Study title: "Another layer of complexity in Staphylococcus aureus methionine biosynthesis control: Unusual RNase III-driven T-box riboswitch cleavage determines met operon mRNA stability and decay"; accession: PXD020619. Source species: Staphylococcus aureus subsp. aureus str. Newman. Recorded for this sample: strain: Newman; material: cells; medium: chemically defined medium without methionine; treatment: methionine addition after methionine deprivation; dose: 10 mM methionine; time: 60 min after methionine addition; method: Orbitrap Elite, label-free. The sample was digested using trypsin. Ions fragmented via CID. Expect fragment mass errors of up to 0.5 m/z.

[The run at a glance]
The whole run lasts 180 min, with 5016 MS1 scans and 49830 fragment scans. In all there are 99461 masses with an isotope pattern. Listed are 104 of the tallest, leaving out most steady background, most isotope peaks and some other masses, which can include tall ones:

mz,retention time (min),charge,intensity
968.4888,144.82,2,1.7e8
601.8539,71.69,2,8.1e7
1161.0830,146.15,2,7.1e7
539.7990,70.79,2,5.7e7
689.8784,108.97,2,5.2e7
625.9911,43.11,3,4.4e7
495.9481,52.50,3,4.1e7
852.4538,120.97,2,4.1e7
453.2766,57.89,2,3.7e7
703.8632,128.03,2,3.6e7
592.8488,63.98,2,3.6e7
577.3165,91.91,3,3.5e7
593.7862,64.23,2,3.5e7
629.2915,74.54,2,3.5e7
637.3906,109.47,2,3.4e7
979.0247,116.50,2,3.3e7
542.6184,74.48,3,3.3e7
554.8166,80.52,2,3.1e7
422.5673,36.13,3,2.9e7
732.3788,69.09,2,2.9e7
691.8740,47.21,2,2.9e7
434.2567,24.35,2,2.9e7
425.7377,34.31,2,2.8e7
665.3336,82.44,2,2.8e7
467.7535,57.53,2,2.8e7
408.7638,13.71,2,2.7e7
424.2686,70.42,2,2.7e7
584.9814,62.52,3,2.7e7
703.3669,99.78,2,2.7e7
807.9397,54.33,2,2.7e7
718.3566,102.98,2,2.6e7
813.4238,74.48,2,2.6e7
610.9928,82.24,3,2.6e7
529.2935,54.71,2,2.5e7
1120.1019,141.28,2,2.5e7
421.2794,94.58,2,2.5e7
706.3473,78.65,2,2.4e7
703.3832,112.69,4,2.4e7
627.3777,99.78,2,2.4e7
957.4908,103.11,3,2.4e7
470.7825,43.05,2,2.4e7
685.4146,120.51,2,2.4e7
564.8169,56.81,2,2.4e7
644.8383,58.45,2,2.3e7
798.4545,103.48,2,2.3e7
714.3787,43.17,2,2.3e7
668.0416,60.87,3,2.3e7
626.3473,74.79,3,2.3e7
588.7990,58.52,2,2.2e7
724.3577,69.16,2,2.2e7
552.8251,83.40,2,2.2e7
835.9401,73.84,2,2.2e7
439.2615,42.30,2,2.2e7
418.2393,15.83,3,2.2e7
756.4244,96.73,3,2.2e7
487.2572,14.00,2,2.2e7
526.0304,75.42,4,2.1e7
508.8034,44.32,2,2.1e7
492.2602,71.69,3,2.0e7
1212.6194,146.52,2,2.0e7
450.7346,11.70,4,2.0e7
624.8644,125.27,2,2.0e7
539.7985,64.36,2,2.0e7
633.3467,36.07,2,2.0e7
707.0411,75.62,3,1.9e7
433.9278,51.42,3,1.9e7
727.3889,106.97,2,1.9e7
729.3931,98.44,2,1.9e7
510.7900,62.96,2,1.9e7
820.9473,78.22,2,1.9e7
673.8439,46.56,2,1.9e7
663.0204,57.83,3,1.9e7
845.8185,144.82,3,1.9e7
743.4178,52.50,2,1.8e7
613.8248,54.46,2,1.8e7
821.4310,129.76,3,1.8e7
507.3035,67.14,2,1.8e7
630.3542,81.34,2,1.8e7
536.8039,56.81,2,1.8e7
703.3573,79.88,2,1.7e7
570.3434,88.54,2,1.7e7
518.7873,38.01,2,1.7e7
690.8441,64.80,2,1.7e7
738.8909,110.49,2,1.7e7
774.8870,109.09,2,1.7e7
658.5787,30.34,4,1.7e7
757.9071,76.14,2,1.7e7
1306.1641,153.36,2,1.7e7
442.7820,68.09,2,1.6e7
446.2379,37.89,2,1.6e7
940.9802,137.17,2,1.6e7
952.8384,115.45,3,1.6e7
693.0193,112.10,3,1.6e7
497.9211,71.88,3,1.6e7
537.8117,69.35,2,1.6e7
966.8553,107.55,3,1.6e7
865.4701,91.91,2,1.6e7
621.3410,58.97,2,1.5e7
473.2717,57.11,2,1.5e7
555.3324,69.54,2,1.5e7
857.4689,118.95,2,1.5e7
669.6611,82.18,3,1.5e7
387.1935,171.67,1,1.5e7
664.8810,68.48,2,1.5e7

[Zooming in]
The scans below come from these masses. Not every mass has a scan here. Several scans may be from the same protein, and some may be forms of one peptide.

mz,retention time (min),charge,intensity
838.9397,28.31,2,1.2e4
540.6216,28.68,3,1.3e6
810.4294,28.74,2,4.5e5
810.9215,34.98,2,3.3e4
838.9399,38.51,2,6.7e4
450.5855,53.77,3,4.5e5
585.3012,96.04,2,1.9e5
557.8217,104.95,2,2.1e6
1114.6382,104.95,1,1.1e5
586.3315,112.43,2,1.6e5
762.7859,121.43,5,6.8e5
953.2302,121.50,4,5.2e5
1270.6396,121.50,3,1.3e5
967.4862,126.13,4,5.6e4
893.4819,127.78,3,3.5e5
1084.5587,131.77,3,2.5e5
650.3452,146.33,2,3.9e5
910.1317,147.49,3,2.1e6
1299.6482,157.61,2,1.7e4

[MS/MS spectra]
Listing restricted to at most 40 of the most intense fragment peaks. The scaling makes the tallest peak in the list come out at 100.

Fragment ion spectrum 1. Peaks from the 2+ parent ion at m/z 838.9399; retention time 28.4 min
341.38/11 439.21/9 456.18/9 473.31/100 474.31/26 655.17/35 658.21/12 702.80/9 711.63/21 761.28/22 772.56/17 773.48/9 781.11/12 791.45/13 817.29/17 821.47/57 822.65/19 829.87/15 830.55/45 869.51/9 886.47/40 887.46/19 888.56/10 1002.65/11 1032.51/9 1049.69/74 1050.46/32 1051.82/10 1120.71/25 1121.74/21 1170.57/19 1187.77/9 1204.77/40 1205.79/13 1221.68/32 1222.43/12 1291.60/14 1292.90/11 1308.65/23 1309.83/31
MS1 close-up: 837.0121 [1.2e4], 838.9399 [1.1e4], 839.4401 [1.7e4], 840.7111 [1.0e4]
Fragment ions: [(473.31, "y4"), (658.21, "y5"), (772.56, "y6"), (886.47, "y7"), (1049.69, "y8"), (1120.71, "y9"), (1221.68, "y10"), (1308.65, "y11"), (655.17, "y11(2+)"), (711.63, "y12(2+)"), (761.28, "y13(2+)"), (791.45, "b8"), (1204.77, "b11"), (869.51, "y7-NH3"), (1032.51, "y8-NH3"), (1291.60, "y11-NH3"), (1002.65, "b10-NH3"), (1187.77, "b11-NH3"), (341.38, "a4"), (456.18, "b5 or y4-NH3"), (829.87, "parent-H2O(2+)"), (474.31, "y4 13C"), (1121.74, "y9 13C"), (1205.79, "b11 13C")]
Plausible peptides: {"VGVLSTAYNNK[Carbamidomethyl]PNSR": 0.90}
Source protein: Pyridoxamine 5'-phosphate oxidase N-terminal domain-containing protein (NWMN_2282, A0A0H3KET0)

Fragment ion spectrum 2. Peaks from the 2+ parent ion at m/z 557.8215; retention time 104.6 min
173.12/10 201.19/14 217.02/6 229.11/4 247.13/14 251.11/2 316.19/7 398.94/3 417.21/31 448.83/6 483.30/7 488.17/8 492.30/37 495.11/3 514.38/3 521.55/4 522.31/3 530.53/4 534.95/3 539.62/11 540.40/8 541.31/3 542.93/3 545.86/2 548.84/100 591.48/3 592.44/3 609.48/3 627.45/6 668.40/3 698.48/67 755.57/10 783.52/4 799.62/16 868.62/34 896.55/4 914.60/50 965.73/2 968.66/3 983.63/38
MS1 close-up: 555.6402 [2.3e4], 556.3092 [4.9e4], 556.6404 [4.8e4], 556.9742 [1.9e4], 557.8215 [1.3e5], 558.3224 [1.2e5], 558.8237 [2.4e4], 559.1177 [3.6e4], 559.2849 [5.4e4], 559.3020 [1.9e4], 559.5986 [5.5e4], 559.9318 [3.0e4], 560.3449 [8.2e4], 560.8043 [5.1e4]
Fragment ions: [(247.13, "y2"), (698.48, "y6"), (799.62, "y7"), (914.60, "y8"), (201.19, "b2"), (316.19, "b3"), (417.21, "b4"), (627.45, "b6"), (755.57, "b7"), (868.62, "b8"), (983.63, "b9"), (492.30, "b9(2+)"), (229.11, "y2-H2O"), (896.55, "y8-H2O"), (448.83, "y8-H2O(2+)"), (609.48, "b6-H2O"), (965.73, "b9-H2O"), (173.12, "a2"), (548.84, "parent-H2O(2+)")]
Plausible peptides: {"SLDTPIKIDL": 0.99}
Source protein: Pyridoxamine 5'-phosphate oxidase N-terminal domain-containing protein (NWMN_2282, A0A0H3KET0)

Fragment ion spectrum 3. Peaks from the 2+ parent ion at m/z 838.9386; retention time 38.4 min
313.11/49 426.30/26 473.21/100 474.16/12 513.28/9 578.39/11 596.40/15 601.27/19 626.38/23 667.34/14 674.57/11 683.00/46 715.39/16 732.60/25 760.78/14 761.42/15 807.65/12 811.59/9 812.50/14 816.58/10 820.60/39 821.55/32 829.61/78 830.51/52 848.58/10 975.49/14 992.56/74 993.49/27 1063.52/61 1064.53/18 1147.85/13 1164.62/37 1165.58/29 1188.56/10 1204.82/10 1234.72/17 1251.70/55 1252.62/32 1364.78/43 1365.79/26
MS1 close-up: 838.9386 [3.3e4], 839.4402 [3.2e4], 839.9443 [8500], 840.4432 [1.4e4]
Fragment ions: [(473.21, "y4"), (601.27, "y5"), (715.39, "y6"), (829.61, "y7"), (992.56, "y8"), (1063.52, "y9"), (1164.62, "y10"), (1251.70, "y11"), (626.38, "y11(2+)"), (1364.78, "y12"), (683.00, "y12(2+)"), (732.60, "y13(2+)"), (760.78, "y14(2+)"), (313.11, "b3"), (426.30, "b4"), (513.28, "b5"), (848.58, "b8"), (1204.82, "b11"), (812.50, "y7-NH3"), (975.49, "y8-NH3"), (596.40, "b6-H2O"), (667.34, "b7-H2O"), (474.16, "y4 13C"), (830.51, "y7 13C"), (993.49, "y8 13C"), (1064.53, "y9 13C"), (1165.58, "y10 13C"), (1252.62, "y11 13C"), (1365.79, "y12 13C")]
Plausible peptides: {"[Carbamidomethyl]-VGVLSTAYNNKPNSR": 0.85, "something unlisted": 0.15}
Source protein: Pyridoxamine 5'-phosphate oxidase N-terminal domain-containing protein (NWMN_2282, A0A0H3KET0)

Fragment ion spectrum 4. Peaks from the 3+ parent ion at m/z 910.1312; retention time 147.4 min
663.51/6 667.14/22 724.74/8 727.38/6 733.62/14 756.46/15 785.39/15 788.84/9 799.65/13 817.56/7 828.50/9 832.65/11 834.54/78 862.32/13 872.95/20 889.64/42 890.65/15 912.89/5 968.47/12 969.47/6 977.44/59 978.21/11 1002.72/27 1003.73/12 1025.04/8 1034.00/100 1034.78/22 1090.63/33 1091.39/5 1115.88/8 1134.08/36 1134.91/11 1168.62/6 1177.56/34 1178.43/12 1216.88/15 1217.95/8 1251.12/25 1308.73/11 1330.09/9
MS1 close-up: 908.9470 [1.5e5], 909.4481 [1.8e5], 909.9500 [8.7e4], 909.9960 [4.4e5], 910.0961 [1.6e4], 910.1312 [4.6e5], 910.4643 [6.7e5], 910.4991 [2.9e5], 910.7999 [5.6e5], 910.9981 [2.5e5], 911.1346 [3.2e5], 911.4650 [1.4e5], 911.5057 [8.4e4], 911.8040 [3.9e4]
Fragment ions: [(667.14, "y11(2+)"), (724.74, "y12(2+)"), (788.84, "y13(2+)"), (862.32, "y14(2+)"), (912.89, "y15(2+)"), (977.44, "y16(2+)"), (1034.00, "y17(2+)"), (727.38, "y18(3+)"), (1134.08, "y19(2+)"), (756.46, "y19(3+)"), (1177.56, "y20(2+)"), (785.39, "y20(3+)"), (1251.12, "y21(2+)"), (834.54, "y21(3+)"), (663.51, "b6")]
Plausible peptides: {"IDFSSILETFKDSLSQEQEVTRR": 0.99}
Source protein: Bacterial non-heme ferritin (ftnA, Q99SZ3)

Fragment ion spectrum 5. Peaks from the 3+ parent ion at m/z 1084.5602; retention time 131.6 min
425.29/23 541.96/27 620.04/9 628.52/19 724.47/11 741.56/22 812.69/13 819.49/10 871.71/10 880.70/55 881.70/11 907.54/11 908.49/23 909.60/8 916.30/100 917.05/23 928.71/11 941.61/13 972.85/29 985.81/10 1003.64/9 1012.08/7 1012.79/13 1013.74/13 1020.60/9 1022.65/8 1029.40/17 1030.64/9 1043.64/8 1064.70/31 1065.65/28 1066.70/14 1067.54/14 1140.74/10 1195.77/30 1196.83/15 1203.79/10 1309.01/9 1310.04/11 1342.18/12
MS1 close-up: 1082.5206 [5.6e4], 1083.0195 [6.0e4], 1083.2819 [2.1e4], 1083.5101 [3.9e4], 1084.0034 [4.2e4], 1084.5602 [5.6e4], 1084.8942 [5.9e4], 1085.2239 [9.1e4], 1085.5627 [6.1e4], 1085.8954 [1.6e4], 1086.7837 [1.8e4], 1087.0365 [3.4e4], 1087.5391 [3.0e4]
Fragment ions: [(425.29, "y3"), (724.47, "y6"), (928.71, "y8"), (541.96, "y10(2+)"), (1195.77, "y11"), (628.52, "b6"), (741.56, "b7"), (812.69, "b8"), (941.61, "b9"), (1012.79, "b10"), (1140.74, "b11"), (880.70, "b16(2+)"), (916.30, "b17(2+)"), (972.85, "b18(2+)"), (1029.40, "b19(2+)"), (1064.70, "y10-H2O"), (871.71, "y7 or b16-H2O(2+)"), (1196.83, "y11 13C")]
Plausible peptides: {"[Carbamidomethyl]-VTVDVGIAEAKPEDYDALLIPGGFSPDHLR": 0.75, "something unlisted": 0.25}
Source protein: Uncharacterized protein SAV1875 (SAV1875, P0A0K0), if the peptide is right

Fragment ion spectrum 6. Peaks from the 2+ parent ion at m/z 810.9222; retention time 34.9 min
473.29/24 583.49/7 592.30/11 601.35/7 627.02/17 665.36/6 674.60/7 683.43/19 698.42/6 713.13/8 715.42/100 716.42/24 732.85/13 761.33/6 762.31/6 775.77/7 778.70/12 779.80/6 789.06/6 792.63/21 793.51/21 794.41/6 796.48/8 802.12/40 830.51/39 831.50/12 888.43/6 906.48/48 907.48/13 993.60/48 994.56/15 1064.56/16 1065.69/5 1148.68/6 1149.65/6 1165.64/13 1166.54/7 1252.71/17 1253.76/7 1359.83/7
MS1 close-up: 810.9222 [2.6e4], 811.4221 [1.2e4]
Against scan 3, the neutral mass is about 56.03 Da lighter. The peaks in common include scan 3's y4, y5, y6, y12(2+) and y13(2+). Shifted by that mass: scan 3's b11 to 1148.68.
Fragment ions: [(473.29, "y4"), (601.35, "y5"), (715.42, "y6"), (830.51, "y7"), (993.60, "y8"), (1064.56, "y9"), (1165.64, "y10"), (1252.71, "y11"), (627.02, "y11(2+)"), (683.43, "y12(2+)"), (732.85, "y13(2+)"), (906.48, "b9"), (1148.68, "b11"), (1359.83, "b13"), (698.42, "y6-NH3"), (674.60, "y12-H2O(2+)"), (888.43, "b9-H2O"), (802.12, "parent-H2O(2+)"), (716.42, "y6 13C"), (831.50, "y7 13C"), (907.48, "b9 13C"), (994.56, "y8 13C"), (1065.69, "y9 13C"), (1166.54, "y10 13C"), (1253.76, "y11 13C")]
Plausible peptides: {"VGVLSTAYN[Deamidated]NKPNSR": 0.98}
Source protein: Pyridoxamine 5'-phosphate oxidase N-terminal domain-containing protein (NWMN_2282, A0A0H3KET0)

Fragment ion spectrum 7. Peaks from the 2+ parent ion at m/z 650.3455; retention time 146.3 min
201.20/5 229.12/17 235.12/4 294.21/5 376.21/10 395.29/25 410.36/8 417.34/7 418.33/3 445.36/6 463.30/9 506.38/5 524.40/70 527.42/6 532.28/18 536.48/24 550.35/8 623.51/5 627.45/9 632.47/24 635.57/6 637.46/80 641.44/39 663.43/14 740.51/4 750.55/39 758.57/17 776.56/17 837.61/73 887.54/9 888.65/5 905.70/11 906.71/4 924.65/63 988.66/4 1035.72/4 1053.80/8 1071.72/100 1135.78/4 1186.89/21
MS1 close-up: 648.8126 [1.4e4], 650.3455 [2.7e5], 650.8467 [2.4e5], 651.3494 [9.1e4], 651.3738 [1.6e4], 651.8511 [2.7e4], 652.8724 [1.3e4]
Fragment ions: [(294.21, "y2"), (395.29, "y3"), (524.40, "y4"), (637.46, "y5"), (750.55, "y6"), (837.61, "y7"), (924.65, "y8"), (1071.72, "y9"), (536.48, "y9(2+)"), (1186.89, "y10"), (229.12, "b2"), (376.21, "b3"), (463.30, "b4"), (550.35, "b5"), (663.43, "b6"), (776.56, "b7"), (905.70, "b8"), (506.38, "y4-H2O"), (410.36, "y7-H2O(2+)"), (527.42, "y9-H2O(2+)"), (445.36, "b4-H2O"), (532.28, "b5-H2O"), (758.57, "b7-H2O"), (887.54, "b8-H2O"), (988.66, "b9-H2O"), (1135.78, "b10-H2O"), (201.20, "a2"), (641.44, "parent-H2O(2+)"), (888.65, "b8-H2O 13C")]
Plausible peptides: {"IDFSSILETFK": 0.99}
Source protein: Bacterial non-heme ferritin (ftnA, Q99SZ3)

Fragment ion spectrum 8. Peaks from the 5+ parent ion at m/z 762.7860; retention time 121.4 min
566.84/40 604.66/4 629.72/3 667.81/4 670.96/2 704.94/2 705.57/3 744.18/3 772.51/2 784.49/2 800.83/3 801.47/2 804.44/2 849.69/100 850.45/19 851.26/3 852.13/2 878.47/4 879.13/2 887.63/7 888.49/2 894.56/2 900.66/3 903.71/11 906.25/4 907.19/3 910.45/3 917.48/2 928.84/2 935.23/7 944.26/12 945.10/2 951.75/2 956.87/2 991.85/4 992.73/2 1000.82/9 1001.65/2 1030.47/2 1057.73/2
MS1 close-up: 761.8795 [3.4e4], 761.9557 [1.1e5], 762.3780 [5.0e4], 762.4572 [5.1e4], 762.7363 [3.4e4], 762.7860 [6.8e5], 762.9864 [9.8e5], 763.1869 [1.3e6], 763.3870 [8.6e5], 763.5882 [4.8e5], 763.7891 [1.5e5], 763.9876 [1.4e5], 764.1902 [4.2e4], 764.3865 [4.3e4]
Fragment ions: [(903.71, "y8"), (849.69, "y16(2+)"), (944.26, "b18(2+)"), (1000.82, "b19(2+)")]
Plausible peptides: {"VTVDVGIAEAKPEDYDALLIPGGFSPDHLRGDTEGR": 0.90}
Source protein: Uncharacterized protein SAV1875 (SAV1875, P0A0K0)

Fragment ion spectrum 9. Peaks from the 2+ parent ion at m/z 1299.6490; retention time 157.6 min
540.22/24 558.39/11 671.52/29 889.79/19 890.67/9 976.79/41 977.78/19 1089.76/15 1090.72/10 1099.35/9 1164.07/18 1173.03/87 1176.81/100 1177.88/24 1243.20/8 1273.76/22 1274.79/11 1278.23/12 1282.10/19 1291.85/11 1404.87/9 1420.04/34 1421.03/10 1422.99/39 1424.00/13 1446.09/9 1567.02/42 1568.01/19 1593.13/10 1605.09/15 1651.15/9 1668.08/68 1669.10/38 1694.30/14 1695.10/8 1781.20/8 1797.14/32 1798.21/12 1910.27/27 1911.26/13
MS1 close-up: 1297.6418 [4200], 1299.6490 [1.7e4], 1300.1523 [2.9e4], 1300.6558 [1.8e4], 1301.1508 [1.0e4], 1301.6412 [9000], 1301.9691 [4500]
Fragment ions: [(889.79, "y7"), (976.79, "y8"), (1089.76, "y9"), (1176.81, "y10"), (1291.85, "y11"), (1420.04, "y12"), (1567.02, "y13"), (1668.08, "y14"), (1797.14, "y15"), (1910.27, "y16"), (1099.35, "y19(2+)"), (1173.03, "y20(2+)"), (1422.99, "b12"), (1273.76, "y11-H2O"), (1164.07, "y20-H2O(2+)"), (558.39, "b5-H2O"), (671.52, "b6-H2O"), (1404.87, "b12-H2O"), (1605.09, "b14-H2O"), (890.67, "y7 13C"), (977.78, "y8 13C"), (1090.72, "y9 13C"), (1177.88, "y10 13C"), (1421.03, "y12 13C"), (1424.00, "b12 13C"), (1568.01, "y13 13C"), (1669.10, "y14 13C"), (1798.21, "y15 13C"), (1911.26, "y16 13C")]
Plausible peptides: {"[Delta:H(2)C(2)]-IDFSSILETFKDSLSQEQEVTR": 0.60, "something unlisted": 0.40}
Source protein: Bacterial non-heme ferritin (ftnA, Q99SZ3), if the peptide is right

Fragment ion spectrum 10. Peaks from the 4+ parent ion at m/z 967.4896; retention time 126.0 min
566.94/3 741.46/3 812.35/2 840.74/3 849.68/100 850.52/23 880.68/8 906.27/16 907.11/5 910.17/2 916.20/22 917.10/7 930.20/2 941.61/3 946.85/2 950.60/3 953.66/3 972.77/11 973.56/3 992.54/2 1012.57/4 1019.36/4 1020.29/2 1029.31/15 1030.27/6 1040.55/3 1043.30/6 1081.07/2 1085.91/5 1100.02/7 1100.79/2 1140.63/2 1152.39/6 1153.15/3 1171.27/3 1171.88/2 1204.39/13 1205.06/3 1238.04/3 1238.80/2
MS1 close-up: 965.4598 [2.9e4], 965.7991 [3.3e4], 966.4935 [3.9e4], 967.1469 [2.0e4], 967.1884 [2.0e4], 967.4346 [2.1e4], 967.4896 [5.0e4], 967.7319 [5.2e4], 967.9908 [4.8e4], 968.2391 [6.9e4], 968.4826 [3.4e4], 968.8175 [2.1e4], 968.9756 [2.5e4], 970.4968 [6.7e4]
Fragment ions: [(1040.55, "y9"), (849.68, "y16(2+)"), (906.27, "y17(2+)"), (1204.39, "y34(3+)"), (812.35, "b8"), (941.61, "b9"), (1012.57, "b10"), (1140.63, "b11"), (880.68, "b16(2+)"), (916.20, "b17(2+)"), (972.77, "b18(2+)"), (1029.31, "b19(2+)")]
Plausible peptides: {"[Carbamidomethyl]-VTVDVGIAEAKPEDYDALLIPGGFSPDHLRGDTEGR": 0.25, "something unlisted": 0.75}
Source protein: Uncharacterized protein SAV1875 (SAV1875, P0A0K0), if the peptide is right

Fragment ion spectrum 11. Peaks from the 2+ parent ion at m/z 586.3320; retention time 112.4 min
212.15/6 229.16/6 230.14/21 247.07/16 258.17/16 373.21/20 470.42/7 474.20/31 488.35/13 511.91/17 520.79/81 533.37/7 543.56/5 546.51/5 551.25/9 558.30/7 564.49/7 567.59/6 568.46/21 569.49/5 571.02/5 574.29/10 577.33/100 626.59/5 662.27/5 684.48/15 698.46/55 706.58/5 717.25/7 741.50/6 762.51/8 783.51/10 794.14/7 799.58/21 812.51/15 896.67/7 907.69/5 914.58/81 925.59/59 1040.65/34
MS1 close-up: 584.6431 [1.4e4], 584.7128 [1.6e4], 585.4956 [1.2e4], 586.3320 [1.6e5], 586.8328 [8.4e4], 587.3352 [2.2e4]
Compared with scan 2, the neutral mass is about 57.02 Da heavier. The peaks in common include scan 2's y2, y6, y7 and y8. Shifted by that mass: scan 2's b2 to 258.17, b3 to 373.21, b4 to 474.20, b6 to 684.48, b7 to 812.51.
Fragment ions: [(247.07, "y2"), (488.35, "y4"), (698.46, "y6"), (799.58, "y7"), (914.58, "y8"), (258.17, "b2"), (373.21, "b3"), (474.20, "b4"), (684.48, "b6"), (812.51, "b7"), (925.59, "b8"), (1040.65, "b9"), (520.79, "b9(2+)"), (229.16, "y2-H2O"), (470.42, "y4-H2O"), (896.67, "y8-H2O"), (907.69, "b8-H2O"), (511.91, "b9-H2O(2+)"), (230.14, "a2 or y2-NH3"), (577.33, "parent-H2O(2+)")]
Plausible peptides: {"[Carbamidomethyl]-SLDTPIKIDL": 0.70, "something unlisted": 0.30}
Source protein: Pyridoxamine 5'-phosphate oxidase N-terminal domain-containing protein (NWMN_2282, A0A0H3KET0), if the peptide is right

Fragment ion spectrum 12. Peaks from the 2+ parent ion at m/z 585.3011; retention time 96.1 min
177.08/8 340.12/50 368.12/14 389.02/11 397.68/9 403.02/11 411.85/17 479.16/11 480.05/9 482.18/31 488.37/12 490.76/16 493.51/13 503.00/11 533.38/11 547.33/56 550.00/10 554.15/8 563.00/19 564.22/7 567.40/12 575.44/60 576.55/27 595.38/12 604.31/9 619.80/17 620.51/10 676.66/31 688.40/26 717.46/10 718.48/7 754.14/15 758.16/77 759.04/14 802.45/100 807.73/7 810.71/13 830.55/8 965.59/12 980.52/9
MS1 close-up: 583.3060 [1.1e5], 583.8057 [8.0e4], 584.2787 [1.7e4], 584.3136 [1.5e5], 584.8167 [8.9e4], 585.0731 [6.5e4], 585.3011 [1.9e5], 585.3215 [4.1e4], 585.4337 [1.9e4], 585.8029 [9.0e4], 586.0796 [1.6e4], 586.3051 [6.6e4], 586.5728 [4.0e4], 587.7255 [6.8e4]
Fragment ions: [(488.37, "y4"), (575.44, "y5"), (688.40, "y6"), (802.45, "y7"), (965.59, "y8"), (368.12, "b2"), (482.18, "b3"), (595.38, "b4"), (177.08, "a1"), (340.12, "a2")]
Plausible peptides: {"[Carbamidomethyl]-FYNLSEIAR": 0.85, "something unlisted": 0.15}
Source protein: Bacterial non-heme ferritin (ftnA, Q99SZ3)

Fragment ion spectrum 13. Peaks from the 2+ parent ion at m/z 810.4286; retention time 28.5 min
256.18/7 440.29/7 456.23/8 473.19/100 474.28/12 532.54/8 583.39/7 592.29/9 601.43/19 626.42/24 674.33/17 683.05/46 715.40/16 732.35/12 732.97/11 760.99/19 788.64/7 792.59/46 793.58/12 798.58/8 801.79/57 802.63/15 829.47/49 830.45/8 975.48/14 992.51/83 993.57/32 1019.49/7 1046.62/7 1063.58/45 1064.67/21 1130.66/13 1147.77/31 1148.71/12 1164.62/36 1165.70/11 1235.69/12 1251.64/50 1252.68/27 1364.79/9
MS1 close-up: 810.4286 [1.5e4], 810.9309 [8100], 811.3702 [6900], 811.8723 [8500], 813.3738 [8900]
Against scan 3, this peptide measures about 57.02 Da lighter. Shared peaks include scan 3's y9, y10, y11, y11(2+), y12, y12(2+), y13(2+) and y14(2+). Shifted by that mass: that scan's b3 to 256.18, b11 to 1147.77.
Fragment ions: [(473.19, "y4"), (601.43, "y5"), (715.40, "y6"), (829.47, "y7"), (992.51, "y8"), (1063.58, "y9"), (532.54, "y9(2+)"), (1164.62, "y10"), (1251.64, "y11"), (626.42, "y11(2+)"), (1364.79, "y12"), (683.05, "y12(2+)"), (732.35, "y13(2+)"), (760.99, "y14(2+)"), (256.18, "b3"), (1019.49, "b10"), (1147.77, "b11"), (583.39, "y5-H2O"), (975.48, "y8-NH3"), (1046.62, "y9-NH3"), (1130.66, "b11-NH3"), (456.23, "b5 or y4-NH3"), (801.79, "parent-H2O(2+)"), (474.28, "y4 13C"), (830.45, "y7 13C"), (993.57, "y8 13C"), (1064.67, "y9 13C"), (1148.71, "b11 13C"), (1165.70, "y10 13C"), (1252.68, "y11 13C")]
Plausible peptides: {"VGVLSTAYNNKPNSR": 0.99}
Source protein: Pyridoxamine 5'-phosphate oxidase N-terminal domain-containing protein (NWMN_2282, A0A0H3KET0)

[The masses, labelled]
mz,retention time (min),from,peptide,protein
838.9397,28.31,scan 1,VGVLSTAYNNK[Carbamidomethyl]PNSR,Pyridoxamine 5'-phosphate oxidase N-terminal domain-containing protein (A0A0H3KET0)
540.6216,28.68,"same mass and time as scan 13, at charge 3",VGVLSTAYNNKPNSR,Pyridoxamine 5'-phosphate oxidase N-terminal domain-containing protein (A0A0H3KET0)
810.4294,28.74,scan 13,VGVLSTAYNNKPNSR,Pyridoxamine 5'-phosphate oxidase N-terminal domain-containing protein (A0A0H3KET0)
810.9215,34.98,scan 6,VGVLSTAYN[Deamidated]NKPNSR,Pyridoxamine 5'-phosphate oxidase N-terminal domain-containing protein (A0A0H3KET0)
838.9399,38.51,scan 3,[Carbamidomethyl]-VGVLSTAYNNKPNSR,Pyridoxamine 5'-phosphate oxidase N-terminal domain-containing protein (A0A0H3KET0)
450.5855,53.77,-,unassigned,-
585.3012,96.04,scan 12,[Carbamidomethyl]-FYNLSEIAR,ftnA
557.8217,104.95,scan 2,SLDTPIKIDL,Pyridoxamine 5'-phosphate oxidase N-terminal domain-containing protein (A0A0H3KET0)
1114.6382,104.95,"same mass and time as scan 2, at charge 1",SLDTPIKIDL,Pyridoxamine 5'-phosphate oxidase N-terminal domain-containing protein (A0A0H3KET0)
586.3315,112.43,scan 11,[Carbamidomethyl]-SLDTPIKIDL (uncertain),"Pyridoxamine 5'-phosphate oxidase N-terminal domain-containing protein (A0A0H3KET0), if the peptide is right"
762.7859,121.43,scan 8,VTVDVGIAEAKPEDYDALLIPGGFSPDHLRGDTEGR,SAV1875
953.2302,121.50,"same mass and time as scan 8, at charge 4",VTVDVGIAEAKPEDYDALLIPGGFSPDHLRGDTEGR,SAV1875
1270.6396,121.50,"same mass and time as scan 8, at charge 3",VTVDVGIAEAKPEDYDALLIPGGFSPDHLRGDTEGR,SAV1875
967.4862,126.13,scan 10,[Carbamidomethyl]-VTVDVGIAEAKPEDYDALLIPGGFSPDHLRGDTEGR (only a guess),"SAV1875, if the peptide is right"
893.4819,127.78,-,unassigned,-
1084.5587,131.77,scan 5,[Carbamidomethyl]-VTVDVGIAEAKPEDYDALLIPGGFSPDHLR (uncertain),"SAV1875, if the peptide is right"
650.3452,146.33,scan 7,IDFSSILETFK,ftnA
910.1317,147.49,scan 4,IDFSSILETFKDSLSQEQEVTRR,ftnA
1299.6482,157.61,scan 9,[Delta:H(2)C(2)]-IDFSSILETFKDSLSQEQEVTR (uncertain),"ftnA, if the peptide is right"

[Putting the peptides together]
- Scans 1, 2, 3, 6 and 13: 2 peptides of Pyridoxamine 5'-phosphate oxidase N-terminal domain-containing protein (NWMN_2282, A0A0H3KET0). These scans cover residues 19-33 and 131-140 of its 140 residues. Scan 11 may belong here too.
- Scans 4, 7 and 12: 3 peptides of Bacterial non-heme ferritin (ftnA, Q99SZ3). These scans cover residues 78-109 of its 166 residues. Scan 9 may belong here too.